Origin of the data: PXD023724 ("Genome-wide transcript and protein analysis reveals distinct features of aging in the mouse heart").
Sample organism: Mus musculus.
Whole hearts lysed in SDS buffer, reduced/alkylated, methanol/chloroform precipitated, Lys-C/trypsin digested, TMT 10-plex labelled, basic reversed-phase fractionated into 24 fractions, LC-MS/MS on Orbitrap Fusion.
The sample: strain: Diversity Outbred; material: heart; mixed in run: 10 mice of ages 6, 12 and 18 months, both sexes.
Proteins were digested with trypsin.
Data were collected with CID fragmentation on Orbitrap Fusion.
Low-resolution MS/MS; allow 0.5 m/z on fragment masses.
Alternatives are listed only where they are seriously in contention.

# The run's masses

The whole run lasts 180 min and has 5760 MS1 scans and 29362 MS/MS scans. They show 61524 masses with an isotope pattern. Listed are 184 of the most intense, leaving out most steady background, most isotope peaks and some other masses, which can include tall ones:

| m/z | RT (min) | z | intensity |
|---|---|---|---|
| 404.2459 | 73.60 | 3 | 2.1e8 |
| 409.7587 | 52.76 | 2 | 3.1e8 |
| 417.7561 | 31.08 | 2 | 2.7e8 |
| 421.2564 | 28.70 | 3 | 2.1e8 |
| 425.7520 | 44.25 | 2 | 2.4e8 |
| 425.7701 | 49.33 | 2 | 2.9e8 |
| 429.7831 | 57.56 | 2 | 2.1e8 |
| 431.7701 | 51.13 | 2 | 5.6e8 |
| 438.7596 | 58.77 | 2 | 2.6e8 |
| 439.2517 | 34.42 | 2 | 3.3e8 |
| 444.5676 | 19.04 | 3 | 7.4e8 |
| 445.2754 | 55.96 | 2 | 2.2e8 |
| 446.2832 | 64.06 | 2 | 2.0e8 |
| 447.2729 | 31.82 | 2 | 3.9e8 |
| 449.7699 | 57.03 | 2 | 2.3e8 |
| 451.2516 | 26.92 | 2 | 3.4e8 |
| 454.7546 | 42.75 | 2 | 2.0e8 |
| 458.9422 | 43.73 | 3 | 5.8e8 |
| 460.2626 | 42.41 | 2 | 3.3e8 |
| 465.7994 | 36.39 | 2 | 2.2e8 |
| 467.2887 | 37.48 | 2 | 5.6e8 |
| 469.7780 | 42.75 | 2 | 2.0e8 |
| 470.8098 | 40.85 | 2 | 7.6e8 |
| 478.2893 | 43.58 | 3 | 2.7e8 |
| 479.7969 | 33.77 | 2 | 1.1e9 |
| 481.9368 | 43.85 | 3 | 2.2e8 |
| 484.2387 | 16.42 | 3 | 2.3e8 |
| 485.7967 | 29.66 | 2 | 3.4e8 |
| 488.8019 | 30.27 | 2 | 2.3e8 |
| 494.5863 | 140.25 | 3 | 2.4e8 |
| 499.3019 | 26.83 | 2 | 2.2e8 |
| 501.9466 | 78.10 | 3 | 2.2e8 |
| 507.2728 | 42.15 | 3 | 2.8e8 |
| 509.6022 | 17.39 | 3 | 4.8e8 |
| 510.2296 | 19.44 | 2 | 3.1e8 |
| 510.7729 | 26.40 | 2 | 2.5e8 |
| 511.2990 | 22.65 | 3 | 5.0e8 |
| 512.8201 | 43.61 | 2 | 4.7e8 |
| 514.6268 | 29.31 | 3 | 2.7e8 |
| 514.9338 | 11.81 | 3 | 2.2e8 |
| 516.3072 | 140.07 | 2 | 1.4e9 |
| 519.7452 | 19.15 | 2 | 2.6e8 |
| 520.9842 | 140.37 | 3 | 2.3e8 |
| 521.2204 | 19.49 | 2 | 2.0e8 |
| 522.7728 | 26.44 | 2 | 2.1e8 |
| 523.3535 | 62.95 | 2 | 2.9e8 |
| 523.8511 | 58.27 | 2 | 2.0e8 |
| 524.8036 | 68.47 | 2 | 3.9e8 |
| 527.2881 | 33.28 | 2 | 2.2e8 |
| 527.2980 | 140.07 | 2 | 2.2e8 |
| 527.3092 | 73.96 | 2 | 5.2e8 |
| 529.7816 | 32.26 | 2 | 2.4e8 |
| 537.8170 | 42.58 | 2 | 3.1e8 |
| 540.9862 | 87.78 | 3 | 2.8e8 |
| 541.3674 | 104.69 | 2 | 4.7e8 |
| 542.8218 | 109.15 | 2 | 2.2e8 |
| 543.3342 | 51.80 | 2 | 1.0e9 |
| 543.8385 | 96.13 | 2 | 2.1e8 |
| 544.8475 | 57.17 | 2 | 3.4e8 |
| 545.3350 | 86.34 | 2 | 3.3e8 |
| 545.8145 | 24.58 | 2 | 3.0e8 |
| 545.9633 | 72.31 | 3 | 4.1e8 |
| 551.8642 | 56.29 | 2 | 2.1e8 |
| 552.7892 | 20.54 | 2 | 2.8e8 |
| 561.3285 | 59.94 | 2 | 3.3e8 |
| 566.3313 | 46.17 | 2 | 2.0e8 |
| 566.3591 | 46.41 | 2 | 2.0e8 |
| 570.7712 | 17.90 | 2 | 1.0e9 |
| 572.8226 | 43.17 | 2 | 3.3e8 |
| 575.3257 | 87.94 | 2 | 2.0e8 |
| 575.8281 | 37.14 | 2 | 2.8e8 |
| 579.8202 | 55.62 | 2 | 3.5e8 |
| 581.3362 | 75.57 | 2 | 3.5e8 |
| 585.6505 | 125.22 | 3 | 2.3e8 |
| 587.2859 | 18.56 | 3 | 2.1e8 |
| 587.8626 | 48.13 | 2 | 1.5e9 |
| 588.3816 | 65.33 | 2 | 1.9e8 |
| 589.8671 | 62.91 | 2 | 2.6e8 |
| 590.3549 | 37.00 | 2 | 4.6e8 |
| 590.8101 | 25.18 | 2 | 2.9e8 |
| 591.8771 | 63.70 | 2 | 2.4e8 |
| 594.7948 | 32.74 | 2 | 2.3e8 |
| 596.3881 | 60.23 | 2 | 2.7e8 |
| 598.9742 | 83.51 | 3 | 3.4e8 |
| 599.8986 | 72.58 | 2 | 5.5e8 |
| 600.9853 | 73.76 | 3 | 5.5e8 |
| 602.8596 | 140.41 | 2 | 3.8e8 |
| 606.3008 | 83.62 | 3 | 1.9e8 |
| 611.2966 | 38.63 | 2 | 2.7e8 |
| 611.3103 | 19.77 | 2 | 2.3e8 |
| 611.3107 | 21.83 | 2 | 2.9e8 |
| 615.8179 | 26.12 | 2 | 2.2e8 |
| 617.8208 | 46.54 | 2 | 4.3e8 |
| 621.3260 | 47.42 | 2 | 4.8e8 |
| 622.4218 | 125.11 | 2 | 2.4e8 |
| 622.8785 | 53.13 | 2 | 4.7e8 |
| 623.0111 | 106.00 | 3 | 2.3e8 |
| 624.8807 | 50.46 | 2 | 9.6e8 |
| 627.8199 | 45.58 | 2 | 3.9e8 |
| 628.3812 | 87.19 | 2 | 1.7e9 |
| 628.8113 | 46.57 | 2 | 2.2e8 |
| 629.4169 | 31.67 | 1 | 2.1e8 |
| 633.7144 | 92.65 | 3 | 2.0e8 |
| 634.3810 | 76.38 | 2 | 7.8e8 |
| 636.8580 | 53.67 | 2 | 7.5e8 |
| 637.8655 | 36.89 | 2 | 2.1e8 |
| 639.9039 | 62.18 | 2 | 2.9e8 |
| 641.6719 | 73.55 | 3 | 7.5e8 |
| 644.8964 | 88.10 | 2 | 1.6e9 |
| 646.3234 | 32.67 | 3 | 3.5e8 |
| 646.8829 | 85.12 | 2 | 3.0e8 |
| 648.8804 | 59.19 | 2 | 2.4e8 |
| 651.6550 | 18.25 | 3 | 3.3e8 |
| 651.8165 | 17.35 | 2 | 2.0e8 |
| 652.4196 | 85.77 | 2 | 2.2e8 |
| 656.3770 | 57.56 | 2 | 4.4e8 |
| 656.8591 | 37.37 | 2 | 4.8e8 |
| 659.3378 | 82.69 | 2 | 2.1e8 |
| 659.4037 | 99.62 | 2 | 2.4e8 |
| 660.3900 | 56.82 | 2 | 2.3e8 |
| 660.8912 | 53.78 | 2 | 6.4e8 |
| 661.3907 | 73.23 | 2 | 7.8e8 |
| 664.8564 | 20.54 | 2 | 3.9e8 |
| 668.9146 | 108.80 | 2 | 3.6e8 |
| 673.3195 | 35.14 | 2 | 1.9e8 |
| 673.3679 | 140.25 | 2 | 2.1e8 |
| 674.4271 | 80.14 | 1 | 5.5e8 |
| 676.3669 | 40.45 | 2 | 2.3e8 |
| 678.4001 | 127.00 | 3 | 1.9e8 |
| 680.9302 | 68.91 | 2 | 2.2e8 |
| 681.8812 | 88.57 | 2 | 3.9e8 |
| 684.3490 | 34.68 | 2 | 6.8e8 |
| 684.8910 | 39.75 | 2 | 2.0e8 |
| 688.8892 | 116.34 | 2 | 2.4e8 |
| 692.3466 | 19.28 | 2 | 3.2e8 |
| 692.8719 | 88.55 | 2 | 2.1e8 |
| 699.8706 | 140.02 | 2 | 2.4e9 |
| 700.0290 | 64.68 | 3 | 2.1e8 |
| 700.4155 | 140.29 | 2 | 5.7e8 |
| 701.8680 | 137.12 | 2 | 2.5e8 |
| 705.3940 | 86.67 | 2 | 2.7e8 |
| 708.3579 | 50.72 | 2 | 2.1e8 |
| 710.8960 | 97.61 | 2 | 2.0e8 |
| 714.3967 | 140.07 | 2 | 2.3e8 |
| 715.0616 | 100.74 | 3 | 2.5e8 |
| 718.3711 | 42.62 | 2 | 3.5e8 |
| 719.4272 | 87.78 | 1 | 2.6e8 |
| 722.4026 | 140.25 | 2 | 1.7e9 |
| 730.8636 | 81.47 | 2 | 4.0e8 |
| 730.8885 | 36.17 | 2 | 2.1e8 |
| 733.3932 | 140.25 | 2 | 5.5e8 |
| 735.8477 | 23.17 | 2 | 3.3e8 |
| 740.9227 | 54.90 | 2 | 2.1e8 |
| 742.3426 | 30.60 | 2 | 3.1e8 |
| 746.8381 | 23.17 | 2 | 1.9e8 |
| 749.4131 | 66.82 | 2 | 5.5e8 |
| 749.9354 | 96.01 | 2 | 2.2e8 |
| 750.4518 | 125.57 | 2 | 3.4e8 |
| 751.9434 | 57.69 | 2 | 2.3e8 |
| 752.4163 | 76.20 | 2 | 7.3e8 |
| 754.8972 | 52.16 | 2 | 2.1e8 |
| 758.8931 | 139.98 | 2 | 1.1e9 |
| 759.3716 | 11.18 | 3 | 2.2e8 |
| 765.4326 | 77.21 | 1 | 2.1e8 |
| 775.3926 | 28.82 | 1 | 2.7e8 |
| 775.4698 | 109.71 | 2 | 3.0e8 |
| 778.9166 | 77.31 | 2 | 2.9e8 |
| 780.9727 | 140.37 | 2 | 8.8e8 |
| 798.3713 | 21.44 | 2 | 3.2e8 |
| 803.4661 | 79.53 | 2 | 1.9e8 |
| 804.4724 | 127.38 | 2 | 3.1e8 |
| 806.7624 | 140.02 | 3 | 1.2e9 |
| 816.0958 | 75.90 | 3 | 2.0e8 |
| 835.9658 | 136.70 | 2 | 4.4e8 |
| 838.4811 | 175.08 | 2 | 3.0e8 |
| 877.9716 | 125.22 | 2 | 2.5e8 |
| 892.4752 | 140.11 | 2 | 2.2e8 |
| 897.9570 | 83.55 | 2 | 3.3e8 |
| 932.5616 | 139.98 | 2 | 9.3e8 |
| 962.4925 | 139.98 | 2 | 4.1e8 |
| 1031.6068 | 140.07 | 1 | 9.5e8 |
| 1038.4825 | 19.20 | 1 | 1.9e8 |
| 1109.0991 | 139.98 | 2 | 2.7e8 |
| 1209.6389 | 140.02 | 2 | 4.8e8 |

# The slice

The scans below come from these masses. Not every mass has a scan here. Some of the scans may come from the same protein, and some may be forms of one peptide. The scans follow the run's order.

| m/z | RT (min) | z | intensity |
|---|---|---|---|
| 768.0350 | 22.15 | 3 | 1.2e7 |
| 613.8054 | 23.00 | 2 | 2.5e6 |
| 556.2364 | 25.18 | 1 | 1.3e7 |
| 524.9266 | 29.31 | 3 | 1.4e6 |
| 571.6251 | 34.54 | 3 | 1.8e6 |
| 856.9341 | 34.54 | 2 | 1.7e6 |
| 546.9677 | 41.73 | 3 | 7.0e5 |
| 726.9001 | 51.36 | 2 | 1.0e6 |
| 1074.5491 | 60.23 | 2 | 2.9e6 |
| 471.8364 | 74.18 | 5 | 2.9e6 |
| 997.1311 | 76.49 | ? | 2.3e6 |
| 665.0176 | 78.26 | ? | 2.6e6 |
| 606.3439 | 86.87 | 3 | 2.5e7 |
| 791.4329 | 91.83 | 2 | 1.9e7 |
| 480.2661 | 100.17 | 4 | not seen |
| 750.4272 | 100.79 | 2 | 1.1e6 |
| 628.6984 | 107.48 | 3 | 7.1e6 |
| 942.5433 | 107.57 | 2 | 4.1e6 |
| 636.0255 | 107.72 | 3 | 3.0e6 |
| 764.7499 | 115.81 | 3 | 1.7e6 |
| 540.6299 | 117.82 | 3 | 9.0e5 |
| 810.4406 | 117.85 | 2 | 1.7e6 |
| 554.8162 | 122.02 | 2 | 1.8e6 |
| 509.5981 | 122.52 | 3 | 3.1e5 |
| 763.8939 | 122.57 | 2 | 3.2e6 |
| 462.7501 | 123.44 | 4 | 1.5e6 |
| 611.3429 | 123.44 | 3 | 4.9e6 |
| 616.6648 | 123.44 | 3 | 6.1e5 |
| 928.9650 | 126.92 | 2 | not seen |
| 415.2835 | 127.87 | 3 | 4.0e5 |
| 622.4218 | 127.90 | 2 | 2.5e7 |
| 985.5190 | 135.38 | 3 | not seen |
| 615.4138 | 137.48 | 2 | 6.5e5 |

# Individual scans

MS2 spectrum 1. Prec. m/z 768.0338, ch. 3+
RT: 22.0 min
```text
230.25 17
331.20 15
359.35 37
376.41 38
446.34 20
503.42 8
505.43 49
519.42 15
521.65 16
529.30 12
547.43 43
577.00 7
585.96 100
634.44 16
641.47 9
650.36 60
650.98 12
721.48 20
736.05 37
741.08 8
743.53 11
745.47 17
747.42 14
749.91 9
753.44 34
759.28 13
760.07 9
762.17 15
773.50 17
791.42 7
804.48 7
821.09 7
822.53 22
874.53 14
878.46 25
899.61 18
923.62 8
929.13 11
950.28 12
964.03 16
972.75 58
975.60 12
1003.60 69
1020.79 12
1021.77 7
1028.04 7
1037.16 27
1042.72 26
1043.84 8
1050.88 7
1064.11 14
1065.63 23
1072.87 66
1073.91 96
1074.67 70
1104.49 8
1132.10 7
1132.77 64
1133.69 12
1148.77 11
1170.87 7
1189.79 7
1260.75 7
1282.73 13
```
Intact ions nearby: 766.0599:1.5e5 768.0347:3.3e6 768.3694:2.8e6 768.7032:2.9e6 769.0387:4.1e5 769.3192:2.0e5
Interpretation: unassigned

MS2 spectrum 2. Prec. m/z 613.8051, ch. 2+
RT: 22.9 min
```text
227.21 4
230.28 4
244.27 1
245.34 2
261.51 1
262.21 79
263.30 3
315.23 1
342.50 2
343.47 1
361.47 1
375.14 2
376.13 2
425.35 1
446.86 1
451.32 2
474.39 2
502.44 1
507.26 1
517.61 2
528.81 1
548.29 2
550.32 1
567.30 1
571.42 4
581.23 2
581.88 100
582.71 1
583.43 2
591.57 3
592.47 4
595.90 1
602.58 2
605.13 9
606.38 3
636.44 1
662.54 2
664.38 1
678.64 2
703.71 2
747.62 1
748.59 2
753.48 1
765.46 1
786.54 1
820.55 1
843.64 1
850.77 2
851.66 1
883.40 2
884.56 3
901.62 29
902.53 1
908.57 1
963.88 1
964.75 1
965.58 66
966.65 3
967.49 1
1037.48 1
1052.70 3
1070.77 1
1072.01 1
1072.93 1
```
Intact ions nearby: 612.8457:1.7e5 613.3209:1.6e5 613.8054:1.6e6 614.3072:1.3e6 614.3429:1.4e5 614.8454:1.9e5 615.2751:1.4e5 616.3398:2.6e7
Interpretation: [+229.1629]-LMTQM[+15.9949]N[+0.9840]SR
P(correct): 85%
Could also be: something unlisted (prob. 15%)
Ion assignments:
y2	262.21
b6	965.58
prec-H2O++	605.13
b7	1052.70
y7	884.56
b6 isotope	966.65
b2	474.39

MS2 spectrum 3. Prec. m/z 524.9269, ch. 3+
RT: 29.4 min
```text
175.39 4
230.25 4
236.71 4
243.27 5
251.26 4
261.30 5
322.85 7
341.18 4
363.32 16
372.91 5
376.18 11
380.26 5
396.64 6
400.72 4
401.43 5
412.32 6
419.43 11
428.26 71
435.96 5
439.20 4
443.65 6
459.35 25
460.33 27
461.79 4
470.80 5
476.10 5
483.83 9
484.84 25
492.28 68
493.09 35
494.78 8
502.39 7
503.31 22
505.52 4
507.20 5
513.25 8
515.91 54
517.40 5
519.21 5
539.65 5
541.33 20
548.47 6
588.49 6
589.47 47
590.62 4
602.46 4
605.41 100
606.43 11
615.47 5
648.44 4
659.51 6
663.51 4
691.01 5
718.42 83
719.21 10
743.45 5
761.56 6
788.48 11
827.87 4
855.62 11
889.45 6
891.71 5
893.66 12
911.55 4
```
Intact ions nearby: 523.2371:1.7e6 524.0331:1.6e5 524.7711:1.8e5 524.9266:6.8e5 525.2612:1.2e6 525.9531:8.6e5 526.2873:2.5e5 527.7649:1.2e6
Interpretation: [+229.1629]-DDEEHLLETSR
P(correct): 99%
Ion assignments:
y5	605.41
b4 or y6	718.42
b5++ or y7++	428.26
y4	492.28
b3	589.47
b2	460.33
b6++	484.84
b7++	541.33
y3	363.32
b5-H2O++ or y7-H2O++	419.43
y7	855.62
y5 isotope	606.43
y8-H2O++	483.83
b3 isotope	590.62

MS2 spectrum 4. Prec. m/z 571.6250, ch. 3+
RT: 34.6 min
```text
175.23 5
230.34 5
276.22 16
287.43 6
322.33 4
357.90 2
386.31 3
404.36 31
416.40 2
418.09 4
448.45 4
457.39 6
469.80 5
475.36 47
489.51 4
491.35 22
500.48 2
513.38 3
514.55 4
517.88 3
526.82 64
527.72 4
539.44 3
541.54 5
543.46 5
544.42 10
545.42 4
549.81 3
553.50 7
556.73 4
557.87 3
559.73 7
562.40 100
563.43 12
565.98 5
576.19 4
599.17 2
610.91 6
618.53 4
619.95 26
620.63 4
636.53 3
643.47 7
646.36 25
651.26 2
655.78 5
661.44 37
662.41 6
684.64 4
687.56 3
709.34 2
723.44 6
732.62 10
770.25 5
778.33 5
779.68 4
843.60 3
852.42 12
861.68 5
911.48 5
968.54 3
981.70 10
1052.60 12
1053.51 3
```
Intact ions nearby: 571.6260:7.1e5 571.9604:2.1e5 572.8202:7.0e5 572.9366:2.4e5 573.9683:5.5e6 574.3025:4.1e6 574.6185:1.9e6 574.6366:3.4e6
Interpretation: [+229.1629]-FASTSEEAVSAQTR
P(correct): 99%
Ion assignments:
y5	562.40
b8++	526.82
y4	475.36
y6	661.44
y3	404.36
b10++	619.95
b11-H2O++	646.36
b7++	491.35
y2	276.22
y5 isotope	563.43
b8	1052.60
b6	852.42
y5-H2O	544.42
b7	981.70
y7	732.62
y6-H2O	643.47
y4-H2O	457.39
y6 isotope	662.41
b5	723.44
y8	861.68
y1	175.23
b4-H2O	618.53
b2	448.45
b4	636.53
y3-H2O	386.31
b8 isotope	1053.51
y10++	539.44

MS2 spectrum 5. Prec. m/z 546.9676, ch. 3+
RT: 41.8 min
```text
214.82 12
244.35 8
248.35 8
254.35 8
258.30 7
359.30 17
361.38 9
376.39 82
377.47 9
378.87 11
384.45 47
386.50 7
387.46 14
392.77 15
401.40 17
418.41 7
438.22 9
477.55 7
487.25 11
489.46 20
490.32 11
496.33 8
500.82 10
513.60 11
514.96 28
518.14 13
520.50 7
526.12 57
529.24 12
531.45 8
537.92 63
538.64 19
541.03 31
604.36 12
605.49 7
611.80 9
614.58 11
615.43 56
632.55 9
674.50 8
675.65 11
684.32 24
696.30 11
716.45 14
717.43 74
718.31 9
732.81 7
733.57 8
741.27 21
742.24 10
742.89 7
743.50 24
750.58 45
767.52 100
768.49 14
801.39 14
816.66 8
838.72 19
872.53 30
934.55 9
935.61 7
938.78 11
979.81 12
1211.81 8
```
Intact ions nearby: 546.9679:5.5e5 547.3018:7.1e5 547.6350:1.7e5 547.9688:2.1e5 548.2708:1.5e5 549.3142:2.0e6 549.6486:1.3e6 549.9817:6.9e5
Interpretation: [+229.1629]-EQQWAPLERPR
P(correct): 99%
Ion assignments:
y6	767.52
b3	615.43
y6++	384.45
prec-H2O+++	541.03
b5	872.53
b9++	684.32
b1	359.30
b4++	401.40
b4	801.39
y6 isotope	768.49
y3++	214.82
b9-H2O++	675.65
b2	487.25
b2++	244.35
b8	1211.81
b10++	732.81

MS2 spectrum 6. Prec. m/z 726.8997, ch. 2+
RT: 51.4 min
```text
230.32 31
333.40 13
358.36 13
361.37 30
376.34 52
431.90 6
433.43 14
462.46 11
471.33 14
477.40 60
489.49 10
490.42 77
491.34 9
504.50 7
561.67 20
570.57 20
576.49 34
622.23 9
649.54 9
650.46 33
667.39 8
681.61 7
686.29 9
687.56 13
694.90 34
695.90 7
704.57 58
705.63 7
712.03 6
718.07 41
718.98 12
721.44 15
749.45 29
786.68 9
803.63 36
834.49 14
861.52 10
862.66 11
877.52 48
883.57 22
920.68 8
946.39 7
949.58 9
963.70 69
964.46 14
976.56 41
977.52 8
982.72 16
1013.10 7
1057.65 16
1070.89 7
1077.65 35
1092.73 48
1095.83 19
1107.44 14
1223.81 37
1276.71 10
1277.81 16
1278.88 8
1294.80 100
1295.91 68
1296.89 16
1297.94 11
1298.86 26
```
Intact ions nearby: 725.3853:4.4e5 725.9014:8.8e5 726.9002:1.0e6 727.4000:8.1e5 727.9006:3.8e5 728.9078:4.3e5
Interpretation: [+229.1629]-MEC[+57.0215]VQVTK[+229.1629]
P(correct): 99%
Ion assignments:
b2	490.42
y6	963.70
y2	477.40
y4	704.57
y1	376.34
y7	1092.73
b5	877.52
b6	976.56
prec-H2O++	718.07
y5	803.63
b7	1077.65
y3	576.49
b3	650.46
b1	361.37
b4	749.45
a4	721.44
a1	333.40
y1-H2O	358.36
y4-NH3	687.56
a2	462.46
y5-NH3	786.68
b2 isotope	491.34
b6 isotope	977.52
y4 isotope	705.63

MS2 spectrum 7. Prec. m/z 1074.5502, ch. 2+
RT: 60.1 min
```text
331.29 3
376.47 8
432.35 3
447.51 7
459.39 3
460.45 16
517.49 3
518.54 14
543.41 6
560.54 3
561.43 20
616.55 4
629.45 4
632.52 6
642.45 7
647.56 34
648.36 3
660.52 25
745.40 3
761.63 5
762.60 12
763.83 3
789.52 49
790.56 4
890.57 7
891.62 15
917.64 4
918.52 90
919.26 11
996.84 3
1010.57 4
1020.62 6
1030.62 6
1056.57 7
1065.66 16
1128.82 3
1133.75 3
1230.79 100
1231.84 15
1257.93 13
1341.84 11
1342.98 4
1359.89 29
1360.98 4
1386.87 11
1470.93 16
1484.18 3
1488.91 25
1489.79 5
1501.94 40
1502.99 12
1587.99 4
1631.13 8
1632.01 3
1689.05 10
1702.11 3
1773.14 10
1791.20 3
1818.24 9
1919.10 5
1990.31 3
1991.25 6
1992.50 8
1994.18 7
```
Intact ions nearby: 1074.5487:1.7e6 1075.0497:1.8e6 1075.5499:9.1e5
Interpretation: [+229.1629]-TETVEEPLEEDEAAK[+229.1629]
P(correct): 99%
Ion assignments:
y9	1230.79
b6	918.52
b5	789.52
b11	1501.94
y4	647.56
y10	1359.89
b4	660.52
y11	1488.91
b3	561.43
b2	460.45
prec-H2O++	1065.66
y11-H2O	1470.93
y6	891.62
y9 isotope	1231.84
y3	518.54
b9	1257.93
y5	762.60
b11 isotope	1502.99
b10	1386.87
y10-H2O	1341.84
y13	1689.05
b14	1773.14
y14	1818.24
y1	376.47
b4-H2O	642.45
y2	447.51
a6	890.57
y7	1020.62
a4	632.52
b3-H2O	543.41
y11 isotope	1489.79
a5	761.63
y12	1587.99
y10 isotope	1360.98
y10-H2O isotope	1342.98
b5 isotope	790.56
b13	1702.11
b8	1128.82
y8	1133.75
b1	331.29
a2	432.35
y4 isotope	648.36

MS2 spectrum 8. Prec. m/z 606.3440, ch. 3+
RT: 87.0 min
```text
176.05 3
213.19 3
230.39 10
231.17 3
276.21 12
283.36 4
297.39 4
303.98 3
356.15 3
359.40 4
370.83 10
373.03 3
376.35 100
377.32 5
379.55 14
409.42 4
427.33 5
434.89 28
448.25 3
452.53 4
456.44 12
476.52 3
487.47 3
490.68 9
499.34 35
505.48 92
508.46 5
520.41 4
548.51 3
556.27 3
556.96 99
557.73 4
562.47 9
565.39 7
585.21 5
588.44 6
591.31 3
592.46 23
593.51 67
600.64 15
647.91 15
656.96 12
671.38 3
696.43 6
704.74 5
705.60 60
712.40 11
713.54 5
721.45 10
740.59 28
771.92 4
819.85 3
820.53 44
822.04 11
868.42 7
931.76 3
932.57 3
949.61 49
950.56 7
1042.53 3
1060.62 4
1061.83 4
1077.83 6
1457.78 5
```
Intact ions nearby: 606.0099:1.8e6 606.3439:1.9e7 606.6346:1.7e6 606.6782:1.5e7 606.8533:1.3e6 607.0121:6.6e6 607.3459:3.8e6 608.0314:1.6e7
Interpretation: [+229.1629]-LLHFQEDVTEK[+229.1629]
P(correct): 99%
Ion assignments:
y1	376.35
b7++	556.96
y2	505.48
b3	593.51
y4	705.60
y6	949.61
y5	820.53
b6++	499.34
b4	740.59
b5++	434.89
prec-H2O+++	600.64
b9-H2O++	647.91
b9++	656.96
b2	456.44
b10-H2O++	712.40
b4++	370.83
b10++	721.45
b6-H2O++ or b6-NH3++	490.68
y6 isotope	950.56
y3-H2O	588.44
y1 isotope	377.32
y1-NH3	359.40
b3++	297.39
y7-NH3	1060.62
y3++	303.98
y2-H2O	487.47

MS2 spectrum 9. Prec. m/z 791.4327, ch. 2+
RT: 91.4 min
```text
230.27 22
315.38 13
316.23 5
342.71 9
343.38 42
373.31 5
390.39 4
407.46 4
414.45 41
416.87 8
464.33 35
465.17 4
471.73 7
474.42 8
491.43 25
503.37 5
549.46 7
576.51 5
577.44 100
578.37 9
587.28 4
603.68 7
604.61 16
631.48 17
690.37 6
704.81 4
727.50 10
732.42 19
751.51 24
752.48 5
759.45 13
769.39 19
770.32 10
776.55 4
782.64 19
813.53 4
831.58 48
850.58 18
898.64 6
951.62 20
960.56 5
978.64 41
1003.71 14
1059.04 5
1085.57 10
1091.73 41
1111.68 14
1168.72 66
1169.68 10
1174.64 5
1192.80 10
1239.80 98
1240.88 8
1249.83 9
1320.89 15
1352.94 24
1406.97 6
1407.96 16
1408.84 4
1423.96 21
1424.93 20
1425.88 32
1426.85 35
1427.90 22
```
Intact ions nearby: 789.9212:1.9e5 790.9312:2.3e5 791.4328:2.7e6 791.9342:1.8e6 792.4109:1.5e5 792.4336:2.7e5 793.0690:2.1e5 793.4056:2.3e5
Interpretation: [+229.1629]-LAGC[+57.0215]TVFITGASR
P(correct): 99%
Ion assignments:
y12	1239.80
y11	1168.72
b6	831.58
b1	343.38
b8	1091.73
b2	414.45
b7	978.64
y5	491.43
y7	751.51
y9	951.62
prec-H2O++	782.64
b5	732.42
y8	850.58
b4	631.48
b12	1407.96
y6	604.61
b11	1320.89
y10	1111.68
a1	315.38
y11 isotope	1169.68
b9	1192.80
b10	1249.83
y12 isotope	1240.88
y5-NH3	474.42
y8-H2O++	416.87
b7-H2O	960.56
b9-H2O	1174.64
y4-NH3	373.31
y7 isotope	752.48
b6-H2O	813.53
b12 isotope	1408.84
y4	390.39

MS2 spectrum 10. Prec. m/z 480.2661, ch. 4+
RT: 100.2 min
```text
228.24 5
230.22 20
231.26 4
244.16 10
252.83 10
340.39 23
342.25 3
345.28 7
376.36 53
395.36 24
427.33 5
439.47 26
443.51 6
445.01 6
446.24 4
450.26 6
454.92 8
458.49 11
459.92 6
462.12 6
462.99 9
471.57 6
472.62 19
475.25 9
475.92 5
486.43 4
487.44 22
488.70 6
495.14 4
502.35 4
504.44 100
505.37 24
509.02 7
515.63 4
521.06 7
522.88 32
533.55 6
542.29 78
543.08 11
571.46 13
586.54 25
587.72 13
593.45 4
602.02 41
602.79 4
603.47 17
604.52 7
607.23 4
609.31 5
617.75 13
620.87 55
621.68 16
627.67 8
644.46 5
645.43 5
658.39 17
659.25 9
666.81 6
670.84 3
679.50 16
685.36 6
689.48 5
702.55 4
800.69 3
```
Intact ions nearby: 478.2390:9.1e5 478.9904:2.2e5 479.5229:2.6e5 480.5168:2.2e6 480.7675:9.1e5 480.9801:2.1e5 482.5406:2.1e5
Interpretation: [+229.1629]-DLQVNVEHLVQK[+229.1629] and a calcium ion in place of two protons (+37.947 Da), position not fixed by the fragments
P(correct): 90%
Ion assignments:
y2	504.44
y1	376.36
b8++	602.02
b3 or y3-NH3	586.54
y2 isotope	505.37
y2-NH3	487.44
b9++	658.39
y3	603.47
y8++	617.75
b2	458.49
y2++	252.83
y3 isotope	604.52
b1	345.28
y2-H2O	486.43

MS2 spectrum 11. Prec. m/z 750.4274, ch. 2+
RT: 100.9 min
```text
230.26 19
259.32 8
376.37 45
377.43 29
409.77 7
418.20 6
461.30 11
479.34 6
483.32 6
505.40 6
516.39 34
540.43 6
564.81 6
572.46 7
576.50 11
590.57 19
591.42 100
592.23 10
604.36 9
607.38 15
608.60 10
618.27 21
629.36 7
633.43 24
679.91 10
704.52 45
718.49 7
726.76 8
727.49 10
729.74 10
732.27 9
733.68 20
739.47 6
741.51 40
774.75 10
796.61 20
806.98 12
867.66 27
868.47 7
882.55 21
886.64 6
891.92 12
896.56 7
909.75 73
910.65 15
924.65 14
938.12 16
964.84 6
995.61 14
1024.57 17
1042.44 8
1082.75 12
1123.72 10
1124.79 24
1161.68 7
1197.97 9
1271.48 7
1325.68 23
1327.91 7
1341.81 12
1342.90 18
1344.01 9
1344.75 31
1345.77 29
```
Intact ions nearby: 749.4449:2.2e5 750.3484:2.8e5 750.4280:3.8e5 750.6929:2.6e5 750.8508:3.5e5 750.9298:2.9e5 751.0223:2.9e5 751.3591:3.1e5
Interpretation: [+229.1629]-FVDLYGAQ[+0.9840]K[+229.1629]
P(correct): 99%
Ion assignments:
b3	591.42
y6	909.75
y1	376.37
b4	704.52
prec-H2O++	741.51
b5	867.66
y4	633.43
b8	1124.79
y5	796.61
y7	1024.57
y6 isotope	910.65
b6	924.65
b7	995.61
y3	576.50
y8	1123.72
b3 isotope	592.23
b5 isotope	868.47
a6	896.56
y2	505.40

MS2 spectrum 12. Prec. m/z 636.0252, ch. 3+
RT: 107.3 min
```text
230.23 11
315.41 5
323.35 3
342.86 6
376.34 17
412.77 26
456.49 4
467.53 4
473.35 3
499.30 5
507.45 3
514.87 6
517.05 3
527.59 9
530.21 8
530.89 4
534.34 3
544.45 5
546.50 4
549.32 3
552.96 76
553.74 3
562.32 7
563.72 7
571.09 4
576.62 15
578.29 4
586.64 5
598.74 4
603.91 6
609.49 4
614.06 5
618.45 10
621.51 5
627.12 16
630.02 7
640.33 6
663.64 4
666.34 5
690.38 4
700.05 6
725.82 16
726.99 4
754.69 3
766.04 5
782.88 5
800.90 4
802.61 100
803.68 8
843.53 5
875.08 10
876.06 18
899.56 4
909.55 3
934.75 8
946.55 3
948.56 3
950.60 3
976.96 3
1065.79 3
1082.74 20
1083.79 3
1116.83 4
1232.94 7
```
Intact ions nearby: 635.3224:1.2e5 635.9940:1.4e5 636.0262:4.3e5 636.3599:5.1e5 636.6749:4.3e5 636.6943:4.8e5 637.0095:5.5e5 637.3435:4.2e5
Interpretation: [+229.1629]-IIAINVNDPEAEK[+229.1629] with a sodium ion in place of a proton (+21.982 Da) (unlocalised)
P(correct): 90%
Ion assignments:
y5++	412.77
b8	1082.74
y1	376.34
y11++	725.82
y8++	576.62
b3 or y7++	527.59
a1	315.41
b12++	766.04
b2	456.49
b8 isotope	1083.79
b5	754.69

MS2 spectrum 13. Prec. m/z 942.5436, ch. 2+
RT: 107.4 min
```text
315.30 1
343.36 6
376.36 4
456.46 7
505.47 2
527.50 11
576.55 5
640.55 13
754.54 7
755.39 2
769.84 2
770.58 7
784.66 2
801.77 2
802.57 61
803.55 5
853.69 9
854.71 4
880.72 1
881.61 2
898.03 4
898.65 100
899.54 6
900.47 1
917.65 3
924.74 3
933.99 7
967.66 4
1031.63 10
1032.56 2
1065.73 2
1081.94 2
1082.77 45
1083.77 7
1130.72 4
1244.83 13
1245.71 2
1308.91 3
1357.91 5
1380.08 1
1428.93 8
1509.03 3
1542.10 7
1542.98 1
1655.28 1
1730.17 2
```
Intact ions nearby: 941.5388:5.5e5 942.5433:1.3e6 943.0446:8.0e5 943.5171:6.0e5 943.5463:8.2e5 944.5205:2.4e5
Compared with scan 12, this peptide measures about 21.98 Da lighter. The peaks in common include that scan's b2, b5, b8 and y1.
Interpretation: [+229.1629]-IIAINVNDPEAEK[+229.1629]
P(correct): 99%
Ion assignments:
y5	802.57
b8	1082.77
y9	1244.83
b4	640.55
b3	527.50
y7	1031.63
b6	853.69
y11	1428.93
b5	754.54
b2	456.46
b8 isotope	1083.77
y12	1542.10
b1	343.36
y3	576.55
y10	1357.91
y5 isotope	803.55
y8	1130.72
y1	376.36
b7	967.66
b6 isotope	854.71
b10	1308.91
b12	1509.03
y6	917.65
b8-NH3	1065.73
b5 isotope	755.39
y7 isotope	1032.56
y9 isotope	1245.71
y2	505.47
y12 isotope	1542.98

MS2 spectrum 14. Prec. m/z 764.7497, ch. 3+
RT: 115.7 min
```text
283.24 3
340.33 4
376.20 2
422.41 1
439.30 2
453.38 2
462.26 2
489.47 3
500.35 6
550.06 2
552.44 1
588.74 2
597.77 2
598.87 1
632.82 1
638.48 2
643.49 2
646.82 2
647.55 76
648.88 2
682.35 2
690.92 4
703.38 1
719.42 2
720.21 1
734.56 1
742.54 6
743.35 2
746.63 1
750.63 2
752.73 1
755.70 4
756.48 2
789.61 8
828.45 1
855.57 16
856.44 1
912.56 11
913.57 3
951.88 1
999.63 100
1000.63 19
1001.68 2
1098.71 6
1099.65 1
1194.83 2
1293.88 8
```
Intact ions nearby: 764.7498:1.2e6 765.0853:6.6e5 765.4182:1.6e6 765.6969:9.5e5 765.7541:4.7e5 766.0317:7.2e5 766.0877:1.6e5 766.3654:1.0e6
Interpretation: [+229.1629]-QGVEVLGPGQVPLPTEAESR
P(correct): 90%
Ion assignments:
y9	999.63
b11++	647.55
y9 isotope	1000.63
b6	855.57
b7	912.56
b11	1293.88
y7	789.61
y9++	500.35
y10	1098.71
b5	742.54
y13++	690.92
b7 isotope	913.57
y10++	550.06
b4	643.49
b5 isotope	743.35
y4	462.26
y10 isotope	1099.65
b6 isotope	856.44

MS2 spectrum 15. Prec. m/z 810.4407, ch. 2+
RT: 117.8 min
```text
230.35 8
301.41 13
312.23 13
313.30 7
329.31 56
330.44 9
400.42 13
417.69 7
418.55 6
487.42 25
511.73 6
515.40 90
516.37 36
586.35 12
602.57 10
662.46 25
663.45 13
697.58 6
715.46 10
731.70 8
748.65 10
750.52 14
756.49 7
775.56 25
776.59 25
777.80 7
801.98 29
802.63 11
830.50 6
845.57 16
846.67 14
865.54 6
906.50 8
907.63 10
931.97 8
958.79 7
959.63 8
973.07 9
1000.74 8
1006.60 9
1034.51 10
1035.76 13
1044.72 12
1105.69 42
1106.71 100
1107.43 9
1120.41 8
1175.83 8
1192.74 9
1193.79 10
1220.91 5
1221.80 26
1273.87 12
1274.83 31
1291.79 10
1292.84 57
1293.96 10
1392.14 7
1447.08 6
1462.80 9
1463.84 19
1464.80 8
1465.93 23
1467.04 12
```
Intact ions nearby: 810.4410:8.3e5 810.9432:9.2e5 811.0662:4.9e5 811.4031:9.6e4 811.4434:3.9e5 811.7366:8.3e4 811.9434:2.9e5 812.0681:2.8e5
Interpretation: [+229.1629]-VADFIMQGTVPGR
P(correct): 99%
Ion assignments:
b3	515.40
y3 or b1	329.31
y10	1105.69
b3 isotope	516.37
b4	662.46
a3	487.42
b5	775.56
y8	845.57
b4 isotope	663.45
y3-NH3	312.23
b2	400.42
a1	301.41
y6	586.35
b10-H2O	1273.87
b7	1034.51
y12 or b10	1291.79
b9	1192.74
b9-NH3	1175.83
b6	906.50
y9	958.79
y7-NH3	697.58

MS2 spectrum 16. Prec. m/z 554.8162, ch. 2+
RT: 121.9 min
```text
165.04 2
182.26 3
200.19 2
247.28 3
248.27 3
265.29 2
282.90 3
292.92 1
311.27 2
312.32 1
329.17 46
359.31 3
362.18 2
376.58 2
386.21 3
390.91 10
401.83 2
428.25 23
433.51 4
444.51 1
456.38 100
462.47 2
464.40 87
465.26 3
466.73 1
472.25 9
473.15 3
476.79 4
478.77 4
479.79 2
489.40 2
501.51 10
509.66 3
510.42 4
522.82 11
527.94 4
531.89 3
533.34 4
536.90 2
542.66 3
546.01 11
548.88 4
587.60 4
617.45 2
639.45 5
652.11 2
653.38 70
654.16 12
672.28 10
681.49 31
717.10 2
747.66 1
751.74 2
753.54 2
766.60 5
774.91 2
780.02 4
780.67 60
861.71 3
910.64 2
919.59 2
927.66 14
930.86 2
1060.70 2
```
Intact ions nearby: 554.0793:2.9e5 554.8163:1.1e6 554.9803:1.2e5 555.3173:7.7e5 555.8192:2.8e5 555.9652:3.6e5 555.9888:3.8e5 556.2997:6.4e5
Interpretation: [+229.1629]-LLPQVM[+15.9949]Y
P(correct): 98%
Ion assignments:
b2	456.38
y5	653.38
b5	780.67
y2	329.17
b4	681.49
y3	428.25
b6	927.66
prec-H2O++	546.01
y1	182.26
b6-NH3	910.64

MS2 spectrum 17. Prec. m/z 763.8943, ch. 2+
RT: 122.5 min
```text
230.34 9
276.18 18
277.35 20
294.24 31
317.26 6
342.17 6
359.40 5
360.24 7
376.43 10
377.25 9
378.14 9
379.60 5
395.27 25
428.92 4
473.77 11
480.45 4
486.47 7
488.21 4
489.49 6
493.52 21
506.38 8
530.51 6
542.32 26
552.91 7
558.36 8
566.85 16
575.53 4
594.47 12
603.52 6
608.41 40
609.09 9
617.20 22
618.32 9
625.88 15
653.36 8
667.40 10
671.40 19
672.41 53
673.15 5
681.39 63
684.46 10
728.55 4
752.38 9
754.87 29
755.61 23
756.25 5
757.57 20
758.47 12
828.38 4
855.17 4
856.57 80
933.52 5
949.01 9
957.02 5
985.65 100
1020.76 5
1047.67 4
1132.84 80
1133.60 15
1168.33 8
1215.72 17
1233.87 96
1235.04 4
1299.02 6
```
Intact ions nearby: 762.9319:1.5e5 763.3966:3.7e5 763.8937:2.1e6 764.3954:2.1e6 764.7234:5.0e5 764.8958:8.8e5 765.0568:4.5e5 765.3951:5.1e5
Interpretation: [+229.1629]-HLNYVEFTQF
P(correct): 99%
Ion assignments:
b6	985.65
b8	1233.87
b7	1132.84
b5	856.57
b9++	681.39
y2	294.24
prec-H2O++	754.87
y4	542.32
y3	395.27
b6++	493.52
b4	757.57
y5	671.40
y2-H2O	276.18
b8-H2O	1215.72
b7++	566.85
b3	594.47
b4 isotope	758.47
y6-H2O	752.38
y5-H2O	653.36
y7	933.52
y8	1047.67
b8 isotope	1235.04
b5++	428.92
b2	480.45

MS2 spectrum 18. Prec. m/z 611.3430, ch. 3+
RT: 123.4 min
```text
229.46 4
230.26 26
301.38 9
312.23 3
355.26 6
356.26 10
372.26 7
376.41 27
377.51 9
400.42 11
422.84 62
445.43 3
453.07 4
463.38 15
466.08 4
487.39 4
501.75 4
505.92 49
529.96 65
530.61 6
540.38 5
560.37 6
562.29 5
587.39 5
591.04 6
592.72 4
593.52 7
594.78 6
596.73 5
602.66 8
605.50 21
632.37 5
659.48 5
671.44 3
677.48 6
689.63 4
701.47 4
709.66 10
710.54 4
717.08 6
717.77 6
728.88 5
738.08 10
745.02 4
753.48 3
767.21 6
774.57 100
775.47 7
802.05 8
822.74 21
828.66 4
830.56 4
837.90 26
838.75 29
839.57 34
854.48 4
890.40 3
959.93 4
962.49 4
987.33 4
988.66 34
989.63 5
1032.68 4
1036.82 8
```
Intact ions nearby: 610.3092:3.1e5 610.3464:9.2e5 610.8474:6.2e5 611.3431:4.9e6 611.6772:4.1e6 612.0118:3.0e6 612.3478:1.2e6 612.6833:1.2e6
Interpretation: [+229.1629]-AVTGTDVDIVFSK[+229.1629], carrying a sodium ion in place of a proton (+21.982 Da) at an undetermined site
P(correct): 90%
Ion assignments:
b6	774.57
y7++	529.96
b8++	505.92
y1	376.41
y5	822.74
prec-H2O+++	605.50
y2	463.38
b2	400.42
y4	709.66
b1	301.38
y1 isotope	377.51
b6 isotope	775.47
y3-NH3	593.52
y11++	717.08
b5	659.48
y4 isotope	710.54
y2-H2O	445.43

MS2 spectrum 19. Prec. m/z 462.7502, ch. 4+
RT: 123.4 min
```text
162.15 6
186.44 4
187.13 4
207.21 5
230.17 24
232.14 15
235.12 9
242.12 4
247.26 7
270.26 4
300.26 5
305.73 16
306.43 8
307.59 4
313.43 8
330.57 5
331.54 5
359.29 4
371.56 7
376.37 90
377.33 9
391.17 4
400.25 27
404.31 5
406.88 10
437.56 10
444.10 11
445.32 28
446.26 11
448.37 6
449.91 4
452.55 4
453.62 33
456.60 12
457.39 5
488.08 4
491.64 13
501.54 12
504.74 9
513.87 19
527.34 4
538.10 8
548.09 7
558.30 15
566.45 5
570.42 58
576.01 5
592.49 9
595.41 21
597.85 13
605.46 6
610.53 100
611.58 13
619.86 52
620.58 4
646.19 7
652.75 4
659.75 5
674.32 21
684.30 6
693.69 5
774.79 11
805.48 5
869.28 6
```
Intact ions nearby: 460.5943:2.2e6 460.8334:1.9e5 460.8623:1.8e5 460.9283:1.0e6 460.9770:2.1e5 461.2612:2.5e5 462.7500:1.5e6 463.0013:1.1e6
Relative to scan 18, this peptide measures about 15.96 Da heavier. Shared peaks include scan 18's b2 and y1. Moved by the same mass, divided by the ion's charge: that scan's b8++ to 513.87, y7++ to 538.10.
Interpretation: [+229.1629]-AVTGTDVDIVFSK[+229.1629] + a calcium ion in place of two protons (+37.947 Da) (site open)
P(correct): 90%
Ion assignments:
y3	610.53
y1	376.37
b9++	570.42
b10++	619.86
y2-H2O	445.32
b2	400.25
y8++	595.41
y10++	674.32
b8++	513.87
y3++	305.73
b4	558.30
y3 isotope	611.58
b3	501.54
y12++	774.79
y2-H2O isotope	446.26
b7++	437.56
y1 isotope	377.33
y3-H2O	592.49
y7++	538.10

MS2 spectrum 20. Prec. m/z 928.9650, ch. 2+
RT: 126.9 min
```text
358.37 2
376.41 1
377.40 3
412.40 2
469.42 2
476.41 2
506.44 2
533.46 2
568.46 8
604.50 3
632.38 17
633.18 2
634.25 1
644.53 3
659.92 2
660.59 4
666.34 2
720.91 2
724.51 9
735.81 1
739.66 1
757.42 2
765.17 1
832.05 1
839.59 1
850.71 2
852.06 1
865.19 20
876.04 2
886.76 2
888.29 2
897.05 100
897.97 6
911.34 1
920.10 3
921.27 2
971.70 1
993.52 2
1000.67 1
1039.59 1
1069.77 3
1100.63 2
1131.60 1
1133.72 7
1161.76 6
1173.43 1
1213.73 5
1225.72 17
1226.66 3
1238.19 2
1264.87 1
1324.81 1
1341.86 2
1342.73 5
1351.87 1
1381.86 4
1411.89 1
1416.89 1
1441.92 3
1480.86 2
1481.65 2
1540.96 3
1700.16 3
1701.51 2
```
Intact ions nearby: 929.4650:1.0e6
Interpretation: [+229.1629]-M[+15.9949]VGVPAAFDMM[+15.9949]LTGR
P(correct): 80%
Could also be: [+229.1629]-M[+15.9949]VGVPAAFDM[+15.9949]MLTGR (prob. 20%)
Ion assignments under the best match:
y11	1225.72
b4	632.38
y6	724.51
b9	1133.72
y13	1381.86
prec-H2O++	920.10
b1	377.40
a4	604.50
y11 isotope	1226.66
y14	1480.86

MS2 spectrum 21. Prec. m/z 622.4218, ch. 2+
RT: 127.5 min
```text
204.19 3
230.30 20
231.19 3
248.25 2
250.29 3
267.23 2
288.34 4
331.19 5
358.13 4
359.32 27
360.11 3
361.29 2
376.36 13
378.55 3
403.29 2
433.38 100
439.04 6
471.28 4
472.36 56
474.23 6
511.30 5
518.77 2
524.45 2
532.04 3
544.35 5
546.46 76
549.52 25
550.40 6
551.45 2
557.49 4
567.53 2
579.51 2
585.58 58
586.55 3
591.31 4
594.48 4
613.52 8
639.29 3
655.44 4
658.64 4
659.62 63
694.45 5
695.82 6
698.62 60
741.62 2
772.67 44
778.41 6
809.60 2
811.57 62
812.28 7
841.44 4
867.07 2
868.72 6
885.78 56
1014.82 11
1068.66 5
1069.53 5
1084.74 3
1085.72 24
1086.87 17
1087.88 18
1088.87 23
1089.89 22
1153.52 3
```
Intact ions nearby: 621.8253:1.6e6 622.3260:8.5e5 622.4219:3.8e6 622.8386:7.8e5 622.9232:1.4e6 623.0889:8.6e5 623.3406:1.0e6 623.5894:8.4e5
Interpretation: [+229.1629]-ELILLGK[+229.1629]
P(correct): 99%
Ion assignments:
y2	433.38
y3	546.46
y4	659.62
b5	811.57
b4	698.62
b3	585.58
y6	885.78
b2	472.36
y5	772.67
b1	359.32
y1	376.36
prec-H2O++	613.52
a3	557.49
b3 isotope	586.55
b3-H2O	567.53

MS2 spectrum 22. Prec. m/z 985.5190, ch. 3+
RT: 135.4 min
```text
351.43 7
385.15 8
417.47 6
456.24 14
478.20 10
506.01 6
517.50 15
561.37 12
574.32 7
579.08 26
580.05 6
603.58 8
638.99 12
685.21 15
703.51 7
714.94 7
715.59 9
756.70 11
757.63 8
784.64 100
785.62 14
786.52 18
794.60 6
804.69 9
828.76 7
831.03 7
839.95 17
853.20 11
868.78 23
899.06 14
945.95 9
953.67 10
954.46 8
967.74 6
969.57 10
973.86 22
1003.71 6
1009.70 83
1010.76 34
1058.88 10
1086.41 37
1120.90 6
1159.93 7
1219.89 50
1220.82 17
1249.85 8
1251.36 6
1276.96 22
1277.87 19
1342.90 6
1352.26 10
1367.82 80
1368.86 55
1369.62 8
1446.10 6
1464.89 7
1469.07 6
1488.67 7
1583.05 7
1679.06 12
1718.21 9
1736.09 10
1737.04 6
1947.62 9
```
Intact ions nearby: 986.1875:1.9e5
Interpretation: [+229.1629]-LSSGPLPQPLGPLTPDSDTHSGDALPR
P(correct): 90%
Ion assignments:
b6	784.64
b8	1009.70
y13	1367.82
y13 isotope	1368.86
b10 or y24++	1219.89
y21++	1086.41
b8 isotope	1010.76
y17++	868.78
y19++	973.86
b11 or b24-H2O++	1276.96
y16++	839.95
b3	517.50
b6 isotope	785.62
b11++	638.99
y16	1679.06
y9	953.67
y17	1736.09
y7	715.59
y16-H2O++	831.03
b13-H2O	1469.07
y17 isotope	1737.04
b20++	1120.90

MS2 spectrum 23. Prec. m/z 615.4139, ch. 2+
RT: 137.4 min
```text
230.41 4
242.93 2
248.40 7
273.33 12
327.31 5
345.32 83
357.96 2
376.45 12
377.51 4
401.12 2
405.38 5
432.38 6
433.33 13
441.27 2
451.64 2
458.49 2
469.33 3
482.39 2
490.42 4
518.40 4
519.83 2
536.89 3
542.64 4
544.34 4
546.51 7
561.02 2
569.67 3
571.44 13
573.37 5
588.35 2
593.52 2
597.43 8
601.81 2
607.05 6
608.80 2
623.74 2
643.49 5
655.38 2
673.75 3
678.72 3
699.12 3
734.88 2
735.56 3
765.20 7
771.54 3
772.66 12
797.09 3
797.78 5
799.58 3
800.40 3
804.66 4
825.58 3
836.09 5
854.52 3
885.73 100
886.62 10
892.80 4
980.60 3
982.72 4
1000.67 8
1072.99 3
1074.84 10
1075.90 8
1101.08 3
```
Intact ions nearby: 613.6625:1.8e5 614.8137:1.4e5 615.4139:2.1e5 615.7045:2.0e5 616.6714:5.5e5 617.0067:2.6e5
Interpretation: [+229.1629]-N[+0.9840]LLLLGK[+229.1629]
P(correct): 95%
Ion assignments:
y6	885.73
b1	345.32
y2	433.33
b3	571.44
y1	376.45
y5	772.66
y6 isotope	886.62
y3	546.51
b5	797.78
y1 isotope	377.51
b2	458.49
b2-NH3	441.27

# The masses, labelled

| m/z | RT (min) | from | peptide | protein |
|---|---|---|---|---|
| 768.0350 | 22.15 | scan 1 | not assigned | - |
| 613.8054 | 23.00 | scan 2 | [+229.1629]-LMTQM[+15.9949]N[+0.9840]SR | Hsdl2 |
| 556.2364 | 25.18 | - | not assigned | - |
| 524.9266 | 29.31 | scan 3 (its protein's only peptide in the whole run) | [+229.1629]-DDEEHLLETSR | Tdrp (rests on one peptide) |
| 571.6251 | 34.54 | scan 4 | [+229.1629]-FASTSEEAVSAQTR | Clip1 |
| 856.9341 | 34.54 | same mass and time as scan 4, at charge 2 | [+229.1629]-FASTSEEAVSAQTR | Clip1 |
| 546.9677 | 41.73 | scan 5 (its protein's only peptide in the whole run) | [+229.1629]-EQQWAPLERPR | Papln (rests on one peptide) |
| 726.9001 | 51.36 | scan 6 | [+229.1629]-MEC[+57.0215]VQVTK[+229.1629] | Pfkm (or a close relative) |
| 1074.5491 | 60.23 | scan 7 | [+229.1629]-TETVEEPLEEDEAAK[+229.1629] | Hsp90b1 |
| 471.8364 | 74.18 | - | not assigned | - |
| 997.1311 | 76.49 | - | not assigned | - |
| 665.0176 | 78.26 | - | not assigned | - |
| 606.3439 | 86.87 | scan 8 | [+229.1629]-LLHFQEDVTEK[+229.1629] | Mylk3 |
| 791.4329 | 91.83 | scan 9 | [+229.1629]-LAGC[+57.0215]TVFITGASR | Hsdl2 |
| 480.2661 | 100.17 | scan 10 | [+229.1629]-DLQVNVEHLVQK[+229.1629] with a calcium ion in place of two protons (+37.947 Da) (unlocalised) | Pfkm |
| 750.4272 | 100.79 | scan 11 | [+229.1629]-FVDLYGAQ[+0.9840]K[+229.1629] | Hadha |
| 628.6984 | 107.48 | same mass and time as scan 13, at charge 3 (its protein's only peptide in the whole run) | [+229.1629]-IIAINVNDPEAEK[+229.1629] | Ppa2 (rests on one peptide) |
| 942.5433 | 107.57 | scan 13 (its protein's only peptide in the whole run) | [+229.1629]-IIAINVNDPEAEK[+229.1629] | Ppa2 (rests on one peptide) |
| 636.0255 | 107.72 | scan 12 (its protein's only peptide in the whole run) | [+229.1629]-IIAINVNDPEAEK[+229.1629] + a sodium ion in place of a proton (+21.982 Da) (site open) | Ppa2 (rests on one peptide) |
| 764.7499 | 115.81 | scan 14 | [+229.1629]-QGVEVLGPGQVPLPTEAESR | Mylk3 |
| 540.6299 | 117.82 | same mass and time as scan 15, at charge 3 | [+229.1629]-VADFIMQGTVPGR | Mylk3 |
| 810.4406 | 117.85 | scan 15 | [+229.1629]-VADFIMQGTVPGR | Mylk3 |
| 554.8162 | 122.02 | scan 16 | [+229.1629]-LLPQVM[+15.9949]Y | Anp32a |
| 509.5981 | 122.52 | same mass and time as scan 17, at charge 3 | [+229.1629]-HLNYVEFTQF | Slc25a12 |
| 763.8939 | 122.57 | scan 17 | [+229.1629]-HLNYVEFTQF | Slc25a12 |
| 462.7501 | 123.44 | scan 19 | [+229.1629]-AVTGTDVDIVFSK[+229.1629] + a calcium ion in place of two protons (+37.947 Da) (site open) | Tppp3 |
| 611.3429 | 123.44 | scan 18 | [+229.1629]-AVTGTDVDIVFSK[+229.1629], carrying a sodium ion in place of a proton (+21.982 Da) at an undetermined site | Tppp3 |
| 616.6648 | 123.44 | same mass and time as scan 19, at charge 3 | [+229.1629]-AVTGTDVDIVFSK[+229.1629] plus a calcium ion in place of two protons (+37.947 Da), site not determined | Tppp3 |
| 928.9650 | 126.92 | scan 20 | [+229.1629]-M[+15.9949]VGVPAAFDMM[+15.9949]LTGR (site uncertain) | Hadha |
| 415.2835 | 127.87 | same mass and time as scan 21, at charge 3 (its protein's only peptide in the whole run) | [+229.1629]-ELILLGK[+229.1629] | Tfam (rests on one peptide) |
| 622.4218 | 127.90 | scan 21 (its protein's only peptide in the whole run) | [+229.1629]-ELILLGK[+229.1629] | Tfam (rests on one peptide) |
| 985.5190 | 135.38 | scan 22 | [+229.1629]-LSSGPLPQPLGPLTPDSDTHSGDALPR | a variant or close relative of Mylk3 |
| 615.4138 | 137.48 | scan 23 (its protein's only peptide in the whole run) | [+229.1629]-N[+0.9840]LLLLGK[+229.1629] | Rmdn1 (rests on one peptide) |

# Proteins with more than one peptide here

- Scans 2 and 9: 2 peptides of Hydroxysteroid dehydrogenase-like protein 2 (Hsdl2, Q2TPA8). These scans cover residues 8-20 and 482-489 of its 490 residues.
- Scans 6 and 10: 2 peptides of ATP-dependent 6-phosphofructokinase, muscle type (Pfkm, P47857). These scans cover residues 349-356 and 604-615 of its 780 residues. 1 of the peptides could also come from a close relative.
- Scans 8, 14, 15 and 22: 4 peptides of Myosin light chain kinase 3 (Mylk3, Q3UIZ8) or of its close relatives.
- Scans 11 and 20: 2 peptides of Trifunctional enzyme subunit alpha, mitochondrial (Hadha, Q8BMS1). These scans cover residues 191-205 and 720-728 of its 763 residues.